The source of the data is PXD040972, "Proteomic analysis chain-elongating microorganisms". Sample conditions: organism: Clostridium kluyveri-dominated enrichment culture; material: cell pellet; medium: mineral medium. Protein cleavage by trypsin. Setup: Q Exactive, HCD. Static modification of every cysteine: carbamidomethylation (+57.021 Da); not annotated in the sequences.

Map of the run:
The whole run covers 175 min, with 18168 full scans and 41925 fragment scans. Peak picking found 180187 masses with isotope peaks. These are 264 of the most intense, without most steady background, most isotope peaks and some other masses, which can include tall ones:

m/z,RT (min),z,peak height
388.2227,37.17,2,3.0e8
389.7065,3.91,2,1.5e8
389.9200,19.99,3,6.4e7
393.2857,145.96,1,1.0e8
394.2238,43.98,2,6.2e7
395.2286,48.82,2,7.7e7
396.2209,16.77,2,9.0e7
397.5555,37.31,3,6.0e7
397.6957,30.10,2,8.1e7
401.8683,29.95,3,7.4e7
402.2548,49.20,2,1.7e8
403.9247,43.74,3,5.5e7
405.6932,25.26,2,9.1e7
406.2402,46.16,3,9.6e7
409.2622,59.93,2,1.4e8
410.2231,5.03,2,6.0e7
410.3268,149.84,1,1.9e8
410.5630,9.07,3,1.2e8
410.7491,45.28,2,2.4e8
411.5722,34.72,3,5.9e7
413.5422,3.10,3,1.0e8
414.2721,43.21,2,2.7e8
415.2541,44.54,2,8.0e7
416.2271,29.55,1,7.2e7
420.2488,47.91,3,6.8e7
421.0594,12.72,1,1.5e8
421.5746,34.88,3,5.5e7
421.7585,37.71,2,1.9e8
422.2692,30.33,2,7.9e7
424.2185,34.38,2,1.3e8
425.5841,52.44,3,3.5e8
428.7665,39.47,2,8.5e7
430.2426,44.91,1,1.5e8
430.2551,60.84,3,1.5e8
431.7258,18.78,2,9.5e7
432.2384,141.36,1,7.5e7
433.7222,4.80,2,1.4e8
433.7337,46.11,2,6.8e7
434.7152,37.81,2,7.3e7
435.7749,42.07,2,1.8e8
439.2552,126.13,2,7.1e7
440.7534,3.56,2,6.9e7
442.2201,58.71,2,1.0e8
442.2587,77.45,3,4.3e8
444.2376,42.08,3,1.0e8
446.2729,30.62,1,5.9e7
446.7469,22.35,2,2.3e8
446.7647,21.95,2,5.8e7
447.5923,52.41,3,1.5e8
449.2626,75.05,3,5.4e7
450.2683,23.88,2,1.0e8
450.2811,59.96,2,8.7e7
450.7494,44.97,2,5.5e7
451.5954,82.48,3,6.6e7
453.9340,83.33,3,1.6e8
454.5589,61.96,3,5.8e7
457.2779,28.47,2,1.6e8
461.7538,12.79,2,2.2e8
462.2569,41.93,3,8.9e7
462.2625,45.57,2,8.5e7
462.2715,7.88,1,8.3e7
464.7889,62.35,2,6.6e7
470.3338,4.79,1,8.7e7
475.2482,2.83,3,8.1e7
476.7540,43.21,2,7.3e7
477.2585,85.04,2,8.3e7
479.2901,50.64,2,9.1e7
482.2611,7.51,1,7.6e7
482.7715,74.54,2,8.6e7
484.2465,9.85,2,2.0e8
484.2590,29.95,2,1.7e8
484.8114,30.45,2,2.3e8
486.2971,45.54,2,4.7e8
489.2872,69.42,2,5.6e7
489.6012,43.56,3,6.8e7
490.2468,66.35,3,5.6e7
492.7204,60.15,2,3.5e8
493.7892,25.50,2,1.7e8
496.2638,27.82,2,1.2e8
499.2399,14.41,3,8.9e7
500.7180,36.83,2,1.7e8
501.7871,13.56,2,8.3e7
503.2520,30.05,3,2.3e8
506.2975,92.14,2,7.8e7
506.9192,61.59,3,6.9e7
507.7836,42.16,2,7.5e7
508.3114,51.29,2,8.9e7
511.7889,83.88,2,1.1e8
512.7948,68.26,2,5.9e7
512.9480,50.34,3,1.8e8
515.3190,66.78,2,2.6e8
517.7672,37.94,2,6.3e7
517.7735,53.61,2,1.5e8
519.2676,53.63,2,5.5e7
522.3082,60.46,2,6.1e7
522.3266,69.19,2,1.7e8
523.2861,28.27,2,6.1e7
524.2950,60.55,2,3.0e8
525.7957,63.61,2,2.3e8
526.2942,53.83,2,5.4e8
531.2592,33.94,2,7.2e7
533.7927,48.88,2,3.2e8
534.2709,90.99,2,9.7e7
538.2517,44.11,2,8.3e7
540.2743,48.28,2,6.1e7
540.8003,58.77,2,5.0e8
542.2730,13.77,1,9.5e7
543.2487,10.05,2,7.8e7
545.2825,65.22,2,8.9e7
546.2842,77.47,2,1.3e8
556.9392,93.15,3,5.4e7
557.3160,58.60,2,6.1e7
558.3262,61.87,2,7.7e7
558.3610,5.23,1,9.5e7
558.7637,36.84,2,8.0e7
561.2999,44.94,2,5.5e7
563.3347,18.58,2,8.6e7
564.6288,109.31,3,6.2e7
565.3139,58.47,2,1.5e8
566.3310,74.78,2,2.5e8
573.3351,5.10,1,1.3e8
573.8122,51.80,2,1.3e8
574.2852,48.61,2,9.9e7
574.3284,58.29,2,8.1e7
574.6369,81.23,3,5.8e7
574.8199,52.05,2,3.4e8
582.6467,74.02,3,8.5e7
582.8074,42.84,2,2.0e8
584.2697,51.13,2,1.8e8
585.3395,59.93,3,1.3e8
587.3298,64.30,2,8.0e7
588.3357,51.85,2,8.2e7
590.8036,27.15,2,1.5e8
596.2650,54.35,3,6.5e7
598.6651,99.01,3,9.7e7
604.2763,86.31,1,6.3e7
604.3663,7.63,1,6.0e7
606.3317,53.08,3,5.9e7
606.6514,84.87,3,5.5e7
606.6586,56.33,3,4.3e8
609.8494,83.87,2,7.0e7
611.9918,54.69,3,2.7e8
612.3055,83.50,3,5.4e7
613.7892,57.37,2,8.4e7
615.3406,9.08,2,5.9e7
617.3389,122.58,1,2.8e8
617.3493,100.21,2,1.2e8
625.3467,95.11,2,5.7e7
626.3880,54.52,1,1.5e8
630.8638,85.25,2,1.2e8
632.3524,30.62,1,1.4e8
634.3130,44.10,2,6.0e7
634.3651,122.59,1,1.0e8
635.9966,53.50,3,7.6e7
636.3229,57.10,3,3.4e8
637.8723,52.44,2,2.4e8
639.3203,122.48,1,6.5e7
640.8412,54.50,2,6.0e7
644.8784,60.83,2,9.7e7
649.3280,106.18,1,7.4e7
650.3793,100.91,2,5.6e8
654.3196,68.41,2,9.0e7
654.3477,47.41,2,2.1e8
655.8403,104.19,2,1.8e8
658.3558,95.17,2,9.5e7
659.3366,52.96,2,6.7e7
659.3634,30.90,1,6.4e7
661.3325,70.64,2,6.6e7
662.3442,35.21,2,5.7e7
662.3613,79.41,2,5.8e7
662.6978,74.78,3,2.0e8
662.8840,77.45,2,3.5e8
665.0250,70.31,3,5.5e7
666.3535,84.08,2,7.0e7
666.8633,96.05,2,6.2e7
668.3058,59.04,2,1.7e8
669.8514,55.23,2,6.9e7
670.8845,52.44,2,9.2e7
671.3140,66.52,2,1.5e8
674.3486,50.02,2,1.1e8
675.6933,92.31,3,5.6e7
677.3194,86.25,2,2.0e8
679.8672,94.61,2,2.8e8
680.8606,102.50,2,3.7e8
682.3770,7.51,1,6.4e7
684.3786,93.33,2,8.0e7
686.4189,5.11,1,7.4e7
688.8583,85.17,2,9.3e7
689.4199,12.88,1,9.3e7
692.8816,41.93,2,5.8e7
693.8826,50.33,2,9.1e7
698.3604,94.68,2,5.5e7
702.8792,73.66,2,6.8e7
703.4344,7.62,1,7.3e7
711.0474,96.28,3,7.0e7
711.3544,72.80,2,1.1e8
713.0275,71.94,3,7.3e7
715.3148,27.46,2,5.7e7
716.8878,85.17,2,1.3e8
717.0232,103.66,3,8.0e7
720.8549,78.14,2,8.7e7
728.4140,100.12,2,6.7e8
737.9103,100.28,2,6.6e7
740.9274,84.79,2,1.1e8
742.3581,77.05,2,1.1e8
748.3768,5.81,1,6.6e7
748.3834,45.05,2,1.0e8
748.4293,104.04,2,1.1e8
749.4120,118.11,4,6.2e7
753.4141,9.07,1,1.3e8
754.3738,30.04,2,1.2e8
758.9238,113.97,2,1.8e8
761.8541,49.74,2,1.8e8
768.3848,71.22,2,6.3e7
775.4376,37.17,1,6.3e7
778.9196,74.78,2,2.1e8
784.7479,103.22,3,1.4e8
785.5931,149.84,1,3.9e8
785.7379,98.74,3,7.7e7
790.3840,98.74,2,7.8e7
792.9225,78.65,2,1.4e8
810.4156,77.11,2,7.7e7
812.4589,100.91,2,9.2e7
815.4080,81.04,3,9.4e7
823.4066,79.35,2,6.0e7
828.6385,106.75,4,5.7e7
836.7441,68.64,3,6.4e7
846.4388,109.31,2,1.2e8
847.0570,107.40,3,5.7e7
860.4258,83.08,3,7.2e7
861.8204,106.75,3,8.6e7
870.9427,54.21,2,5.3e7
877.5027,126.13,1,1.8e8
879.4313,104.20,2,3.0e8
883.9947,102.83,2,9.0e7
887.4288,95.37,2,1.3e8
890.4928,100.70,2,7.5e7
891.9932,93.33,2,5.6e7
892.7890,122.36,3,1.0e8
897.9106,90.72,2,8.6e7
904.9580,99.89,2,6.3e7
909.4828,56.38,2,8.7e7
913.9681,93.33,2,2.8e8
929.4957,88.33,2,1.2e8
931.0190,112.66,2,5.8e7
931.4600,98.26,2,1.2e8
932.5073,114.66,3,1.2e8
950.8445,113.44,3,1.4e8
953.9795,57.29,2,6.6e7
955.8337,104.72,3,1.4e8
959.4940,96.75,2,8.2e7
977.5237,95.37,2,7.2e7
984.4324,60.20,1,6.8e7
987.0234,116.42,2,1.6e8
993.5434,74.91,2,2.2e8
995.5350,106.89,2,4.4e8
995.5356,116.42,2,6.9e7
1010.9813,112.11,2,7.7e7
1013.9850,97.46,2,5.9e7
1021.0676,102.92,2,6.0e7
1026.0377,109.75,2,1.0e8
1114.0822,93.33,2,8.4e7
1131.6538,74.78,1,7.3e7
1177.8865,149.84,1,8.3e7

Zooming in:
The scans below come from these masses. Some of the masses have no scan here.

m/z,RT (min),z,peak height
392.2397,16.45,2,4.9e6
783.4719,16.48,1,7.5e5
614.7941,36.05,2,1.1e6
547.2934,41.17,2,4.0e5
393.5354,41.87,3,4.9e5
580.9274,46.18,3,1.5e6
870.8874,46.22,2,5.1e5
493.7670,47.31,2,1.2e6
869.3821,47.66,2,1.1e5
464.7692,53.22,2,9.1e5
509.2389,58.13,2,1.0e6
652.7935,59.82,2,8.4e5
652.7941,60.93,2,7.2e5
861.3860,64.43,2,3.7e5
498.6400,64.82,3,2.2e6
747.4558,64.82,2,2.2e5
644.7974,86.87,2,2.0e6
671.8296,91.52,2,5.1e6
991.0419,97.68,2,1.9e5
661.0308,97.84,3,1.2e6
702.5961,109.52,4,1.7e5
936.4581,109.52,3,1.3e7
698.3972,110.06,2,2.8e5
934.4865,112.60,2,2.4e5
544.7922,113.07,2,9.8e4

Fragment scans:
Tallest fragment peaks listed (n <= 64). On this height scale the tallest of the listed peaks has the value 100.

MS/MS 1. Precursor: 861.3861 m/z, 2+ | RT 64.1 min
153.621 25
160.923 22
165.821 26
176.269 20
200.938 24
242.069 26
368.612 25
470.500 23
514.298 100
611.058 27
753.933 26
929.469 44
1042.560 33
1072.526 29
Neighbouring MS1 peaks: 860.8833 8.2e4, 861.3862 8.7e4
Call: NTCDMGIATQDPELR with an M+1 precursor
Posterior probability: 0.60
Could also be: none of these - 0.40
Ion assignments: 514.298 [y(4)] | 929.469 [y(8)] | 1042.560 [y(9)]

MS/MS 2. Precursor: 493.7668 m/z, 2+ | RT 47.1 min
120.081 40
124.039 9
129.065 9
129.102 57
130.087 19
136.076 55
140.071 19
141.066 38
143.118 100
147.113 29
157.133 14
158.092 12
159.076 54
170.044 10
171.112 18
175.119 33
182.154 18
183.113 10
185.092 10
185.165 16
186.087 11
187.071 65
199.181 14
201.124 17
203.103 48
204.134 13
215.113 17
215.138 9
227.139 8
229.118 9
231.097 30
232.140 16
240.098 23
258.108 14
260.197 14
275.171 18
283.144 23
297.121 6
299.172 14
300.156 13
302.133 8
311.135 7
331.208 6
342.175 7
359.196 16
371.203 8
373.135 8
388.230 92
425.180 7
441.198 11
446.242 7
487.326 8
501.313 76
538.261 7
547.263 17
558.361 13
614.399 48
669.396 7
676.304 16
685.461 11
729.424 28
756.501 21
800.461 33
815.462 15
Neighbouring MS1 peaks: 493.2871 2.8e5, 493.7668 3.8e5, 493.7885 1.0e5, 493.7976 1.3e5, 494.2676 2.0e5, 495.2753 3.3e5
Call: GEADLIGVGR
Posterior probability: 0.99
Ion assignments: 388.230 [y(4)] | 501.313 [y(5)] | 187.071 [b(2)] | 159.076 [a(2)] | 614.399 [y(6)] | 800.461 [y(8)] | 175.119 [y(1)] | 729.424 [y(7)] | 240.098 [b(3)-H2O] | 215.113 [y(2)-NH3] | 232.140 [y(2)] | 258.108 [b(3)] | 300.156 [int(ADL)] | 158.092 [y(1)-NH3] | 371.203 [y(4)-NH3] | 373.135 [b(4)] | 331.208 [y(3)]

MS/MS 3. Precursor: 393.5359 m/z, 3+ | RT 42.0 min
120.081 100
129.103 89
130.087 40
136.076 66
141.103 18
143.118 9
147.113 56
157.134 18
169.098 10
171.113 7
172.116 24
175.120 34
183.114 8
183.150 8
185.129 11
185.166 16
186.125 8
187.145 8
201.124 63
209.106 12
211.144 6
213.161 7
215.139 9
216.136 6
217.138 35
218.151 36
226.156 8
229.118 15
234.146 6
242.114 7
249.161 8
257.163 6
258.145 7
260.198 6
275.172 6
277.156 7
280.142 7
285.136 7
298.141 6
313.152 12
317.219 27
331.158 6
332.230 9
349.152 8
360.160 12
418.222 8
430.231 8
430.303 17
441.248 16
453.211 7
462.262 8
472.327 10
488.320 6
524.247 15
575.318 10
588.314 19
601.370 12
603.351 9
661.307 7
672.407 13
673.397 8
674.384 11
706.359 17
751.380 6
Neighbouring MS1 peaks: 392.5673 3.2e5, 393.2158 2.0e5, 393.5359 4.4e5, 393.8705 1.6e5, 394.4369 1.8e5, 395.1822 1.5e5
Call: MIDIMNEGKK
Posterior probability: 0.98
Ion assignments: 129.103 [y(1)-H2O] | 147.113 [y(1)] | 130.087 [y(1)-NH3] | 217.138 [a(2)] | 706.359 [y(6)] | 360.160 [b(3)] | 575.318 [y(5)] | 332.230 [y(3)]
Likely interfering peptide: KPSGAFYIVAK/3 at m/z 394.23, with 218.151 [y(2)] | 226.156 [b(2)] | 317.219 [y(3)] | 430.303 [y(4)] | 441.248 [b(5)] | 588.314 [b(6)] | 751.380 [b(7)]

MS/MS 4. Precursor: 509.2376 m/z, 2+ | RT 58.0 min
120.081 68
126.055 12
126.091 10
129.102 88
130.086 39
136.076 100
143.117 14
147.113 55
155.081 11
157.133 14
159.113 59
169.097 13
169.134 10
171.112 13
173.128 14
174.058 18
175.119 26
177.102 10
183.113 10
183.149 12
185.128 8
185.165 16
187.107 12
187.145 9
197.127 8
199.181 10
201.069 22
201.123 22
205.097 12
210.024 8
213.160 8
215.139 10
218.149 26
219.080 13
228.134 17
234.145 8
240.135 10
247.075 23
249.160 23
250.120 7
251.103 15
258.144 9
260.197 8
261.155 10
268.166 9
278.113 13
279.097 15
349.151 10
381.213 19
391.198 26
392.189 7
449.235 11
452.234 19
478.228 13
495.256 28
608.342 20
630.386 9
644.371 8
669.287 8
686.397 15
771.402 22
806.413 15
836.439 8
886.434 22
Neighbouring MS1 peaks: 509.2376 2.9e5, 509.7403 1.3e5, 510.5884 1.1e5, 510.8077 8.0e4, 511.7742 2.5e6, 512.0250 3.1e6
Call: MDYLNYAK
Posterior probability: 0.99
Ion assignments: 136.076 [immonium Y] | 129.102 [y(1)-H2O] | 147.113 [y(1)] | 130.086 [y(1)-NH3] | 495.256 [y(4)] | 218.149 [y(2)] | 391.198 [int(YLN)] | 247.075 [b(2)] | 886.434 [y(7)] | 771.402 [y(6)] | 201.123 [y(2)-NH3] | 608.342 [y(5)] | 381.213 [y(3)] | 219.080 [a(2)] | 478.228 [y(4)-NH3] | 349.151 [int(NYA)]

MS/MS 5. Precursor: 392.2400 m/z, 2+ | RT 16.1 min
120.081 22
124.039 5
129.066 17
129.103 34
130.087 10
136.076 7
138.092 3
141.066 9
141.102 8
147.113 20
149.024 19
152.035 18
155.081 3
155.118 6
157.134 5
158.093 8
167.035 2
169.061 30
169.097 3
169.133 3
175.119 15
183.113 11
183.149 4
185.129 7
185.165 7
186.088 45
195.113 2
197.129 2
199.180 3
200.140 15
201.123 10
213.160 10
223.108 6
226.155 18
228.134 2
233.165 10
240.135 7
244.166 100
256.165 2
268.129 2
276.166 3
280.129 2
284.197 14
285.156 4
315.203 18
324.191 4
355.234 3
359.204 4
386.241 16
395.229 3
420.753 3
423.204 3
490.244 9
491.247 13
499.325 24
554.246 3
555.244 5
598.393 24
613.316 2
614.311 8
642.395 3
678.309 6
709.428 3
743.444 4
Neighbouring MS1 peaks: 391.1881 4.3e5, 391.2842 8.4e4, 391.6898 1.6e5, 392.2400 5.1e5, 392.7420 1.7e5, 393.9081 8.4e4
Call: GQVLAAPK
Posterior probability: 0.99
Ion assignments: 244.166 [y(2)] | 186.088 [b(2)] | 129.103 [y(1)-H2O] | 169.061 [b(2)-NH3] | 499.325 [y(5)] | 598.393 [y(6)] | 147.113 [y(1)] | 226.155 [y(2)-H2O] | 315.203 [y(3)] | 386.241 [y(4)] | 200.140 [int(QV-CO)] | 284.197 [int(VLA)] | 130.087 [y(1)-NH3] | 213.160 [int(VL)] | 141.102 [int(AP-CO)] | 158.093 [a(2)] | 185.165 [int(VL-CO)] | 240.135 [int(AAP)] | 185.129 [int(LA)] | 157.134 [int(LA-CO)] | 285.156 [b(3)] | 169.097 [int(AP)] | 709.428 [y(7)-NH3] | 355.234 [int(VLAA)] | 268.129 [b(3)-NH3] | 228.134 [int(QV)] | 256.165 [int(LAA)]

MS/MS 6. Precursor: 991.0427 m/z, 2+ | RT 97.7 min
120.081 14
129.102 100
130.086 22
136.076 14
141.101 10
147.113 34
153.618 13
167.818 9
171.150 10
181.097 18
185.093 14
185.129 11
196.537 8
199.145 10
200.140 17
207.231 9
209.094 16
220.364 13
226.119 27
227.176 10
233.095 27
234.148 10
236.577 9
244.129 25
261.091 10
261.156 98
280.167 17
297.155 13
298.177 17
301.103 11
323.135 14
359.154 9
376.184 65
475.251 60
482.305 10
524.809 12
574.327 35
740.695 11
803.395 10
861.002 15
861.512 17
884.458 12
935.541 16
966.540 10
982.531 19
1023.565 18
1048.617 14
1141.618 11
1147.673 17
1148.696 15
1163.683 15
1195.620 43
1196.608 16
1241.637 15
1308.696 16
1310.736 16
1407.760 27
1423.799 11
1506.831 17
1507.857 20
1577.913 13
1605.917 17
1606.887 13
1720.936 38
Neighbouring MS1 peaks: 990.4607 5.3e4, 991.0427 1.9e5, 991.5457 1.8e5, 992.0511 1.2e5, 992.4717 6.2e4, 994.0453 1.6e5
Call: EMPTVLGRPVDLVVVDNK
Posterior probability: 0.98
Ion assignments: 129.102 [y(1)-H2O] | 261.156 [y(2)] | 376.184 [y(3)] | 475.251 [y(4)] | 1195.620 [b(11)] | 1720.936 [b(16)] | 574.327 [y(5)] | 147.113 [y(1)] | 233.095 [a(2)] | 1407.760 [b(13)] | 244.129 [y(2)-NH3] | 130.086 [y(1)-NH3] | 982.531 [precursor-NH3++] | 1506.831 [b(14)] | 1605.917 [b(15)] | 280.167 [int(PTV-H2O)] | 298.177 [int(PTV)] | 1310.736 [y(12)] | 1308.696 [b(12)] | 861.002 [y(16)++] | 1606.887 [y(15)-NH3] | 1577.913 [a(15)] | 884.458 [b(8)] | 261.091 [b(2)] | 171.150 [int(VV-CO)] | 199.145 [int(VV)] | 359.154 [y(3)-NH3]

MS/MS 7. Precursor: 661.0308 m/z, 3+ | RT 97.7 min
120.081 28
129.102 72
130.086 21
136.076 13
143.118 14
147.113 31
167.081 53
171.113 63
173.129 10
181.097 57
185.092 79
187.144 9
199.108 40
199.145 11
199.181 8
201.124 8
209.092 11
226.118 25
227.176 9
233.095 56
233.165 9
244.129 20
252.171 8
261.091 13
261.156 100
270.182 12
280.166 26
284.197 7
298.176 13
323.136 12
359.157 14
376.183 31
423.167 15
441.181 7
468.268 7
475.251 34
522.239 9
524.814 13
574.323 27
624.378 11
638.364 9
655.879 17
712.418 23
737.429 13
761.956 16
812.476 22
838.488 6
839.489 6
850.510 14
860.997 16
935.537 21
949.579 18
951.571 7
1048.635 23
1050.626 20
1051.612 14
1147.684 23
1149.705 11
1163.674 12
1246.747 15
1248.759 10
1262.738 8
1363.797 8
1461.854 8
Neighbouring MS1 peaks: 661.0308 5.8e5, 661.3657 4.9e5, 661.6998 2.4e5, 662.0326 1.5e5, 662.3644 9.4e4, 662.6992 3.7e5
The same neutral mass as scan 6, in a different charge state and at about the same time. Shared peaks include that scan's b(2), y(1), y(2), y(3), y(4), y(5) and y(16)++.
Call: EMPTVLGRPVDLVVVDNK
Posterior probability: 0.99
Ion assignments: 261.156 [y(2)] | 129.102 [y(1)-H2O] | 233.095 [a(2)] | 475.251 [y(4)] | 147.113 [y(1)] | 376.183 [y(3)] | 574.323 [y(5)] | 280.166 [int(PTV-H2O)] | 712.418 [y(13)++] | 812.476 [y(15)++] | 130.086 [y(1)-NH3] | 244.129 [y(2)-NH3] | 655.879 [y(12)++] | 860.997 [y(16)++] | 761.956 [y(14)++] | 359.157 [y(3)-NH3] | 298.176 [int(PTV)] | 261.091 [b(2)] | 270.182 [int(VLG)] | 441.181 [b(4)-H2O]

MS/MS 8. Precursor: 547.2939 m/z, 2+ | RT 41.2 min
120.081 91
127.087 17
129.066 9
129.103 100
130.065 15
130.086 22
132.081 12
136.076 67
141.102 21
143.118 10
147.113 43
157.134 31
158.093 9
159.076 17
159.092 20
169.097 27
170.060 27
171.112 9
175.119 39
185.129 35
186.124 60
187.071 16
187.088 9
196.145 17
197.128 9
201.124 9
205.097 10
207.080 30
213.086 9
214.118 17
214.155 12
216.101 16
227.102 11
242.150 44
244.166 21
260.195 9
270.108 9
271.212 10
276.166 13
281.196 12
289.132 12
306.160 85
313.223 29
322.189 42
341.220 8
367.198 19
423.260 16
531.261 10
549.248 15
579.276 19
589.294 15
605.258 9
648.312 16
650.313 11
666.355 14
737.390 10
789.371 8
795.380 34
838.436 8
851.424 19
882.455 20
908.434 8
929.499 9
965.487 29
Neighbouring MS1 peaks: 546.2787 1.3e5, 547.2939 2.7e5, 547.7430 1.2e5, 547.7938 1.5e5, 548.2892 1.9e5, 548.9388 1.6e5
Call: KGIFVAGDMR
Posterior probability: 0.99
Ion assignments: 120.081 [immonium F] | 306.160 [y(2)] | 186.124 [b(2)] | 175.119 [y(1)] | 795.380 [y(7)] | 965.487 [y(9)] | 169.097 [b(2)-NH3] | 648.312 [y(6)] | 549.248 [y(5)] | 281.196 [b(3)-H2O] | 289.132 [y(2)-NH3] | 271.212 [a(3)] | 158.093 [y(1)-NH3]

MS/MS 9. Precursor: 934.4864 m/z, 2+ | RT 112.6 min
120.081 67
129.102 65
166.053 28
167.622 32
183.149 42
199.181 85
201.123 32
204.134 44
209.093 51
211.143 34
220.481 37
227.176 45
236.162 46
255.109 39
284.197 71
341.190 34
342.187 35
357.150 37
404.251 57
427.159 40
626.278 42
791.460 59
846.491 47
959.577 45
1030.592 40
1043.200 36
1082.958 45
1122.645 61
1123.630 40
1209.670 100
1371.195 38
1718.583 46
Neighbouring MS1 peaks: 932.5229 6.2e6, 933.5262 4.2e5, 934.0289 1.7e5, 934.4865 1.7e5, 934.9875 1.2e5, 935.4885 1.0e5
Call: none found

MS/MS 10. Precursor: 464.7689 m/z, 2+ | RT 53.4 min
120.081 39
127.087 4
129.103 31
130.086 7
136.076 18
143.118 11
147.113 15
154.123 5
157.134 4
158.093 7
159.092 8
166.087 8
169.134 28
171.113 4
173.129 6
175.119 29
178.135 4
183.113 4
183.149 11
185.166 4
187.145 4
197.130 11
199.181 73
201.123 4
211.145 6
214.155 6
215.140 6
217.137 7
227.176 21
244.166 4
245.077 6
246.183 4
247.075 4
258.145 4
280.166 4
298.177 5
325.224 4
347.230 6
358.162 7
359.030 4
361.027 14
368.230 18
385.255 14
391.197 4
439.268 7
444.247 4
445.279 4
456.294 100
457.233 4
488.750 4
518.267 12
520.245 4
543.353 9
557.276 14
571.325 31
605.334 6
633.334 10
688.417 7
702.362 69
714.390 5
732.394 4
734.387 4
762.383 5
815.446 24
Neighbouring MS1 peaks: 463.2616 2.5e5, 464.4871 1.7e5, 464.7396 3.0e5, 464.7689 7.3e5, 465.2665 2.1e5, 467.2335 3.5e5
Call: ILMDAPIR
Posterior probability: 0.99
Ion assignments: 456.294 [y(4)] | 199.181 [a(2)] | 702.362 [y(6)] | 571.325 [y(5)] | 175.119 [y(1)] | 815.446 [y(7)] | 227.176 [b(2)] | 368.230 [y(3)-NH3] | 385.255 [y(3)] | 183.149 [int(PI-CO)] | 158.093 [y(1)-NH3] | 439.268 [y(4)-NH3] | 211.145 [int(PI)] | 247.075 [int(MD)]

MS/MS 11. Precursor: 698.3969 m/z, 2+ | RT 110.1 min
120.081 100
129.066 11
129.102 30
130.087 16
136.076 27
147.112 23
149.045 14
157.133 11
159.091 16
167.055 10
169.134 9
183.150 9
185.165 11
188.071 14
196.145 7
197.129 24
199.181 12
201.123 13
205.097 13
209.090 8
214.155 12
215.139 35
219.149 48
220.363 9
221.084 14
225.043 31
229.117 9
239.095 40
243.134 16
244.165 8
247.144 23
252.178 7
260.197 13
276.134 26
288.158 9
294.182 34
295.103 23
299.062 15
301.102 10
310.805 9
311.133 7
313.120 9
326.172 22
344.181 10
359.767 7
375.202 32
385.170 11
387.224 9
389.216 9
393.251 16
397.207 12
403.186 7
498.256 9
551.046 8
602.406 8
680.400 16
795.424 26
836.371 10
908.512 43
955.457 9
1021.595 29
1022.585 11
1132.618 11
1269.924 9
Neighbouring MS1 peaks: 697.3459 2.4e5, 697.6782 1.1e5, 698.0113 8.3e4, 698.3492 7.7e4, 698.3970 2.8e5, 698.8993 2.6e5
Call: VFQILDSSIVFK
Posterior probability: 0.99
Ion assignments: 120.081 [immonium F] | 219.149 [a(2)] | 908.512 [y(8)] | 294.182 [y(2)] | 375.202 [b(3)] | 129.102 [y(1)-H2O] | 1021.595 [y(9)] | 795.424 [y(7)] | 247.144 [b(2)] | 147.112 [y(1)] | 130.087 [y(1)-NH3] | 393.251 [y(3)] | 680.400 [y(6)] | 1132.618 [y(10)-NH3] | 288.158 [int(SSI)] | 387.224 [int(SSIV)] | 389.216 [y(7)-H2O++] | 403.186 [int(LDSS)]

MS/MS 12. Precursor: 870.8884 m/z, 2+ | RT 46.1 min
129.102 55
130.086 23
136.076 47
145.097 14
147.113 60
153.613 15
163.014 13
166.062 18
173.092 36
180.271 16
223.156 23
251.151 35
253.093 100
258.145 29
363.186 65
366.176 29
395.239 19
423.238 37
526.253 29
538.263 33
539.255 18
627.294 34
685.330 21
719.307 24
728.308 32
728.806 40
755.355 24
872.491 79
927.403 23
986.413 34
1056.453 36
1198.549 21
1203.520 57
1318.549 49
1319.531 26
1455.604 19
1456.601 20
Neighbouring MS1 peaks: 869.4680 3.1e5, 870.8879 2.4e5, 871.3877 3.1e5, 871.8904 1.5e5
Call: TAIHDFEGDQTYSEK
Posterior probability: 0.99
Ion assignments: 253.093 [int(HD)] | 363.186 [y(3)] | 147.113 [y(1)] | 1203.520 [y(10)] | 129.102 [y(1)-H2O] | 1318.549 [y(11)] | 136.076 [immonium Y] | 728.806 [y(12)++ isotope] | 423.238 [b(4)] | 1056.453 [y(9)] | 173.092 [b(2)] | 251.151 [int(IH)] | 627.294 [y(5)] | 986.413 [b(9)] | 538.263 [b(5)] | 728.308 [y(12)++] | 526.253 [y(4)] | 258.145 [y(2)-H2O] | 366.176 [int(IHD)] | 755.355 [y(6)] | 719.307 [y(12)-H2O++] | 130.086 [y(1)-NH3] | 927.403 [y(8)] | 223.156 [int(IH-CO)] | 685.330 [b(6)] | 1456.601 [y(12) isotope] | 1455.604 [y(12)] | 395.239 [a(4)] | 145.097 [a(2)]

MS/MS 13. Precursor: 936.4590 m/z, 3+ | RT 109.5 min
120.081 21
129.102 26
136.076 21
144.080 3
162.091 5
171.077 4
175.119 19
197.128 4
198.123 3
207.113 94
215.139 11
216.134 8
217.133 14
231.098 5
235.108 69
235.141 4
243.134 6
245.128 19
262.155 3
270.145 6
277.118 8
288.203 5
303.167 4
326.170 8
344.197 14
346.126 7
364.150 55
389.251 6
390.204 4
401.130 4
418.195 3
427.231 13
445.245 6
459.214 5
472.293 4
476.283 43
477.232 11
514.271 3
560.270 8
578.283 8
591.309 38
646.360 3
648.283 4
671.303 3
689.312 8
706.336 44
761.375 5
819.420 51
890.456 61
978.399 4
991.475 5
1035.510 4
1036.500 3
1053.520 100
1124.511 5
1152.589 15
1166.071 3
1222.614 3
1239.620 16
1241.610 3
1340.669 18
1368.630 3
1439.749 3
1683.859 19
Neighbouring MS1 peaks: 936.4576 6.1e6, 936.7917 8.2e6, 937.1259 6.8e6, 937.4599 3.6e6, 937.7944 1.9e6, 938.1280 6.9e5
Call: SFELTEDSSKPFVTSVYALDDSTIR
Posterior probability: 0.99
Ion assignments: 1053.520 [y(9)] | 207.113 [a(2)] | 235.108 [b(2)] | 890.456 [y(8)] | 364.150 [b(3)] | 819.420 [y(7)] | 706.336 [y(6)] | 476.283 [y(4)] | 591.309 [y(5)] | 120.081 [immonium F] | 136.076 [immonium Y] | 1683.859 [y(15)] | 245.128 [int(PF)] | 175.119 [y(1)] | 1340.669 [y(12)] | 1239.620 [y(11)] | 1152.589 [y(10)] | 344.197 [int(PFV)] | 217.133 [int(PF-CO)] | 477.232 [b(4)] | 215.139 [int(LT)] | 277.118 [int(FE)] | 578.283 [b(5)] | 689.312 [b(6)-H2O] | 216.134 [int(SK)] | 560.270 [b(5)-H2O] | 346.126 [int(TED)] | 243.134 [int(EL)] | 445.245 [int(PFVT)] | 389.251 [y(3)] | 288.203 [y(2)] | 231.098 [int(TE)] | 1124.511 [b(10)] | 1035.510 [y(9)-H2O] | 472.293 [int(KPFV)] | 978.399 [b(9)-H2O] | 197.128 [int(LT-H2O)] | 303.167 [int(SSK)] | 390.204 [int(FEL)] | 1368.630 [b(12)] | 1166.071 [y(21)++] | 1036.500 [y(9)-NH3] | 198.123 [int(SK-H2O)] | 418.195 [int(DSSK)] | 1439.749 [y(13)] | 1222.614 [y(22)++]

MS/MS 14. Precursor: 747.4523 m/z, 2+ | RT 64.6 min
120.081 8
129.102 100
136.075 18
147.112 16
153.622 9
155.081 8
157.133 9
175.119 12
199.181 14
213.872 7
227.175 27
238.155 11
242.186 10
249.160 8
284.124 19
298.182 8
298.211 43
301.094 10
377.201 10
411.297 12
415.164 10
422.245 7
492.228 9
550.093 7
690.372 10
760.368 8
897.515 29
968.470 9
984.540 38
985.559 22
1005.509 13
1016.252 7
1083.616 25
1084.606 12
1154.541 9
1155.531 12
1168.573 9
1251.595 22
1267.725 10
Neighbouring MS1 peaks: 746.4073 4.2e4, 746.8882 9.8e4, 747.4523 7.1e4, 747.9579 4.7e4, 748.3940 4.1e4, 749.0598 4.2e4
Call: LIAIVSPESAPIKR
Posterior probability: 0.90
Ion assignments: 298.211 [b(3)] | 984.540 [y(9)] | 897.515 [y(8)] | 227.175 [b(2)] | 1083.616 [y(10)] | 199.181 [a(2)] | 411.297 [b(4)] | 175.119 [y(1)] | 1267.725 [y(12)]

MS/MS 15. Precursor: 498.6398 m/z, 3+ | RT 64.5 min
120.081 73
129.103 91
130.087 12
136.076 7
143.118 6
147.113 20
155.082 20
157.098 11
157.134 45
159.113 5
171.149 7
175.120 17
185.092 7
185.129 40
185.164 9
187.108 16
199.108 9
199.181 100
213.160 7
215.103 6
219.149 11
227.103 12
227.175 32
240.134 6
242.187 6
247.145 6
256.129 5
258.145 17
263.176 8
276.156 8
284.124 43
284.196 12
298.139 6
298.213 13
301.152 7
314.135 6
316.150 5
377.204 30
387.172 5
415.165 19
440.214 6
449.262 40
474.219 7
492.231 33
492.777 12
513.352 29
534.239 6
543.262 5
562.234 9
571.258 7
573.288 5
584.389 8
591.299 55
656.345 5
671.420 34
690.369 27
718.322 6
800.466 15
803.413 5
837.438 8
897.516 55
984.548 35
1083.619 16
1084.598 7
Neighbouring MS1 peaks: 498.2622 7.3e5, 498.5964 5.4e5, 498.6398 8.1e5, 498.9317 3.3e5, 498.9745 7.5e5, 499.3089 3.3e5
The same neutral mass as scan 14, at another charge and at about the same time. The peaks in common include that scan's b(2), b(3), y(1), y(8), y(9) and y(10).
Call: LIAIVSPESAPIKR
Posterior probability: 0.99
Ion assignments: 199.181 [a(2)] | 897.516 [y(8)] | 449.262 [y(8)++] | 984.548 [y(9)] | 671.420 [y(6)] | 227.175 [b(2)] | 513.352 [y(4)] | 175.120 [y(1)] | 1083.619 [y(10)] | 800.466 [y(7)] | 298.213 [b(3)] | 492.777 [y(9)++] | 284.196 [int(AIV)] | 584.389 [y(5)] | 314.135 [int(SPE)] | 256.129 [int(SAP)]

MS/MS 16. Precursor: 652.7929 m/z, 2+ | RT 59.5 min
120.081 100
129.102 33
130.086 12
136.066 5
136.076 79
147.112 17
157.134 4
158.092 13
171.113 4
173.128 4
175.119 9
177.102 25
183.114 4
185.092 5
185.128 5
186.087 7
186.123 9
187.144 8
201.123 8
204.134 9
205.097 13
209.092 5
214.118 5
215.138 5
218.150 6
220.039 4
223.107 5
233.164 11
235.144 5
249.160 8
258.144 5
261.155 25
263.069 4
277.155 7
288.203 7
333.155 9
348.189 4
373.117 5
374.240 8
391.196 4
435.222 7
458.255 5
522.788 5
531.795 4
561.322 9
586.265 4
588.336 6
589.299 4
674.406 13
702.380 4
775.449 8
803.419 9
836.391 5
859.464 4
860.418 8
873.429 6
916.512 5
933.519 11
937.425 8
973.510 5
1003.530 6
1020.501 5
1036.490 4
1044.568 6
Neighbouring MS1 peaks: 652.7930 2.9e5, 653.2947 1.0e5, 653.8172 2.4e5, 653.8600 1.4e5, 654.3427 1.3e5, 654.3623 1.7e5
Call: GFYSM[+15.9949]DDVIGGK
Posterior probability: 0.99
Ion assignments: 120.081 [immonium F] | 136.076 [immonium Y] | 129.102 [y(1)-H2O] | 261.155 [y(3)] | 177.102 [a(2)] | 147.112 [y(1)] | 205.097 [b(2)] | 130.086 [y(1)-NH3] | 186.123 [y(2)-H2O] | 204.134 [y(2)] | 937.425 [y(9)] | 374.240 [y(4)] | 873.429 [y(9)-CH4SO] | 588.336 [y(6)] | 1036.490 [y(10)-CH4SO] | 263.069 [int(M[+15.9949]D)] | 171.113 [int(IG)]

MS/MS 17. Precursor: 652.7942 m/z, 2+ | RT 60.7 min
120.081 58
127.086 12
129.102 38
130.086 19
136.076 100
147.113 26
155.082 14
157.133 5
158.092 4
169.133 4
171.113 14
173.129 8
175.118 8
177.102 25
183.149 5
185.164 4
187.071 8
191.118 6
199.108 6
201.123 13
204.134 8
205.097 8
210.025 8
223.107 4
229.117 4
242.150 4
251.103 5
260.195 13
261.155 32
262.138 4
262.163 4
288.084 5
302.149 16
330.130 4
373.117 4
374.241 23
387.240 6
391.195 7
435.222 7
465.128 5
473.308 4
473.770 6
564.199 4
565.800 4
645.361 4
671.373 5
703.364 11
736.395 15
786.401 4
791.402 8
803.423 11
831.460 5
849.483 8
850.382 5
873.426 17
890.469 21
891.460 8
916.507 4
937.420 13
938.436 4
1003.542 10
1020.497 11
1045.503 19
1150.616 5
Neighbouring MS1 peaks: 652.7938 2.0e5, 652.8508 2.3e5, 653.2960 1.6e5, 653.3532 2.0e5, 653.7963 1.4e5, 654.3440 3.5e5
Same precursor as scan 16. The peaks in common include scan 16's b(2), y(1), y(2), y(3), y(4) and y(9).
Call: GFYSM[+15.9949]DDVIGGK
Posterior probability: 0.99
Ion assignments: 136.076 [immonium Y] | 120.081 [immonium F] | 129.102 [y(1)-H2O] | 261.155 [y(3)] | 147.113 [y(1)] | 177.102 [a(2)] | 374.241 [y(4)] | 130.086 [y(1)-NH3] | 873.426 [y(9)-CH4SO] | 171.113 [int(IG)] | 937.420 [y(9)] | 703.364 [y(7)] | 205.097 [b(2)] | 204.134 [y(2)] | 251.103 [int(YS)] | 465.128 [int(SM[+15.9949]DD)] | 223.107 [int(YS-CO)] | 330.130 [int(DDV)] | 786.401 [y(8)-CH4SO] | 473.308 [y(5)]

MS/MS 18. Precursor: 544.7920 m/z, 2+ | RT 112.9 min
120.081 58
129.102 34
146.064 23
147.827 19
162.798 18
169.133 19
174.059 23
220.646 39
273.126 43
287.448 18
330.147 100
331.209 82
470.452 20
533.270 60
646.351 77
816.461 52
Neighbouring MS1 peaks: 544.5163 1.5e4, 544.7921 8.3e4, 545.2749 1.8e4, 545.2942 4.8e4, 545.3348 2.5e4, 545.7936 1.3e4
Call: [+42.0106]-MVGLLSDVGR
Posterior probability: 0.99
Ion assignments: 330.147 [b(3)] | 331.209 [y(3)] | 646.351 [y(6)] | 533.270 [y(5)] | 816.461 [y(8)] | 273.126 [b(2)] | 174.059 [b(1)] | 146.064 [a(1)]

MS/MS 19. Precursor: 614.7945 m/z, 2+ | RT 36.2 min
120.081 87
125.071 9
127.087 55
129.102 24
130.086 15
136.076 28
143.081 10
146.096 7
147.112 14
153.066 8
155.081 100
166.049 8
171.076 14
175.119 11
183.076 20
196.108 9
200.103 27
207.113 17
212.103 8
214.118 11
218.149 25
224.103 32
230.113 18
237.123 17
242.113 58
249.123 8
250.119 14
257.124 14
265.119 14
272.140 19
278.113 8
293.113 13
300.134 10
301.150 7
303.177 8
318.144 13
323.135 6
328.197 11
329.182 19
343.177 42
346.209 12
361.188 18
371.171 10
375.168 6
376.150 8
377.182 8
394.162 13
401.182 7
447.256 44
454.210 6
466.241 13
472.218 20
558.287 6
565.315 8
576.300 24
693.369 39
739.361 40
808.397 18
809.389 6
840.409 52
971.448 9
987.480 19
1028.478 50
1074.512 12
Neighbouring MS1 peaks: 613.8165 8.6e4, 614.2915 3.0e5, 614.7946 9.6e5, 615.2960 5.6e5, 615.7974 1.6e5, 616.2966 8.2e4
Call: AQGYDGAVYGAR with an M+1 precursor
Posterior probability: 0.99
Ion assignments: 1028.478 [y(10)] | 693.369 [y(7)] | 136.076 [immonium Y] | 200.103 [b(2)] | 183.076 [b(2)-NH3] | 808.397 [y(8)] | 257.124 [b(3)] | 466.241 [y(4)] | 175.119 [y(1)] | 303.177 [y(3)]

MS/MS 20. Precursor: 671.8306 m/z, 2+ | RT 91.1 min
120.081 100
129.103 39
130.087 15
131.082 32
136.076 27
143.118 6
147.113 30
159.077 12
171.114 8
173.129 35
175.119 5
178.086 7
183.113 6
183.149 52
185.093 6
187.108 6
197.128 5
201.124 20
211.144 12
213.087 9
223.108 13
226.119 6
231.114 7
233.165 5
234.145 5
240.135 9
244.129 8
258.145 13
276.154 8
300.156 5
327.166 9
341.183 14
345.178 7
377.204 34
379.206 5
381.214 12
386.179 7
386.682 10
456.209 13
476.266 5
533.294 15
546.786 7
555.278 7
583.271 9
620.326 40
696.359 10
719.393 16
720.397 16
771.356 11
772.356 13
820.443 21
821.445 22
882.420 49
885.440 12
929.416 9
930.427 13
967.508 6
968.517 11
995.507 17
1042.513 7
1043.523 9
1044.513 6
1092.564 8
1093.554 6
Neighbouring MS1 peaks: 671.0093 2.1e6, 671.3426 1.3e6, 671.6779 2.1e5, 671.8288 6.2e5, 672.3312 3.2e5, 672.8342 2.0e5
Call: YSPIGELSDFSK
Posterior probability: 0.99
Ion assignments: 120.081 [immonium F] | 882.420 [y(8)] | 129.103 [y(1)-H2O] | 147.113 [y(1)] | 136.076 [immonium Y] | 995.507 [y(9)] | 130.087 [y(1)-NH3] | 223.108 [a(2)] | 381.214 [y(3)] | 696.359 [y(6)] | 583.271 [y(5)] | 1092.564 [y(10)] | 546.786 [y(10)++] | 300.156 [int(IGE)] | 234.145 [y(2)]

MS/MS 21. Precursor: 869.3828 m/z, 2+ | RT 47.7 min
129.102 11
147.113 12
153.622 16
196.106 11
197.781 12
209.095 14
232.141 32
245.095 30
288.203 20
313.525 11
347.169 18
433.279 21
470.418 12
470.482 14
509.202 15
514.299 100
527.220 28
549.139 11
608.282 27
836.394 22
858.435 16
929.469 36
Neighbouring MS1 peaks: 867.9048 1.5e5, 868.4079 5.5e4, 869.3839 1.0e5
Call: NTCDM[+15.9949]GIATQDPELR with an M+1 precursor
Posterior probability: 0.90
Ion assignments: 514.299 [y(4)] | 929.469 [y(8)] | 288.203 [y(2)] | 858.435 [y(7)]

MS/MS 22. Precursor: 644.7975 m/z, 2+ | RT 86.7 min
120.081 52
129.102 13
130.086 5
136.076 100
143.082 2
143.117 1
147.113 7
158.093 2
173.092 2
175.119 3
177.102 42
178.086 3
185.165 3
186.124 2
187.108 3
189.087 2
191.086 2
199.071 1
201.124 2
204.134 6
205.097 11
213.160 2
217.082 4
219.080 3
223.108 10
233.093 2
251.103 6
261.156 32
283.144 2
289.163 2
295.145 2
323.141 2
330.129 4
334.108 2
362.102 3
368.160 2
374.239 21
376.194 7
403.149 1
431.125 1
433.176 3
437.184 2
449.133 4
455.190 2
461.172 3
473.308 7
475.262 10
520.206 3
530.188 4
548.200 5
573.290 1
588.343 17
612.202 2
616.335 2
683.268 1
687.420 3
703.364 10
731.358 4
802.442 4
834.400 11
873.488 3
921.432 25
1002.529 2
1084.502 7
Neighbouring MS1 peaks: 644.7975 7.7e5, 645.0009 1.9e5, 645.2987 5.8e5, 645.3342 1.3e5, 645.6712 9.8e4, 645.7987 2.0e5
Compared with scan 16, this peptide measures about 15.99 Da lighter. Recurring here: scan 16's b(2), y(1), y(2), y(3) and y(4). Moved by the same mass: scan 16's y(9) to 921.432.
Call: GFYSMDDVIGGK
Posterior probability: 0.99
Ion assignments: 136.076 [immonium Y] | 120.081 [immonium F] | 177.102 [a(2)] | 261.156 [y(3)] | 921.432 [y(9)] | 374.239 [y(4)] | 129.102 [y(1)-H2O] | 834.400 [y(8)] | 205.097 [b(2)] | 703.364 [y(7)] | 223.108 [int(YS-CO)] | 147.113 [y(1)] | 473.308 [y(5)] | 1084.502 [y(10)] | 204.134 [y(2)] | 251.103 [int(YS)] | 130.086 [y(1)-NH3] | 330.129 [int(DDV)] | 449.133 [int(SMDD)] | 362.102 [int(MDD)] | 187.108 [y(2)-NH3] | 185.165 [int(VI-CO)] | 219.080 [int(SM)] | 461.172 [int(MDDV)] | 368.160 [b(3)] | 233.093 [int(YS-H2O)] | 191.086 [int(SM-CO)] | 213.160 [int(VI)] | 186.124 [y(2)-H2O] | 437.184 [b(4)-H2O] | 334.108 [int(SMD)] | 455.190 [b(4)]

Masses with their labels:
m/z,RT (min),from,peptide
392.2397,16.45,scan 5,GQVLAAPK
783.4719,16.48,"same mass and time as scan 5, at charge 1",GQVLAAPK
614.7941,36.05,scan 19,AQGYDGAVYGAR with an M+1 precursor
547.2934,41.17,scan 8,KGIFVAGDMR
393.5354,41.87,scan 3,MIDIMNEGKK
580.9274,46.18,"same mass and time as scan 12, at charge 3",TAIHDFEGDQTYSEK
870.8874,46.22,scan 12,TAIHDFEGDQTYSEK
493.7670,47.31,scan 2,GEADLIGVGR
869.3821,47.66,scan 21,NTCDM[+15.9949]GIATQDPELR with an M+1 precursor
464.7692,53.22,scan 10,ILMDAPIR
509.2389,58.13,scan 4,MDYLNYAK
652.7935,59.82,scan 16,GFYSM[+15.9949]DDVIGGK
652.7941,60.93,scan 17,GFYSM[+15.9949]DDVIGGK
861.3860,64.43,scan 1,NTCDMGIATQDPELR with an M+1 precursor (uncertain)
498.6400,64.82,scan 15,LIAIVSPESAPIKR
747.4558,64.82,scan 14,LIAIVSPESAPIKR
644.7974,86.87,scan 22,GFYSMDDVIGGK
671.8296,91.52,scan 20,YSPIGELSDFSK
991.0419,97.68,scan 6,EMPTVLGRPVDLVVVDNK
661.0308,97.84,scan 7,EMPTVLGRPVDLVVVDNK
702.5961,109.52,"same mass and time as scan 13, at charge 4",SFELTEDSSKPFVTSVYALDDSTIR
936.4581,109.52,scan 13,SFELTEDSSKPFVTSVYALDDSTIR
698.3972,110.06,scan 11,VFQILDSSIVFK
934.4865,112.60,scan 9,not assigned
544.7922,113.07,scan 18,[+42.0106]-MVGLLSDVGR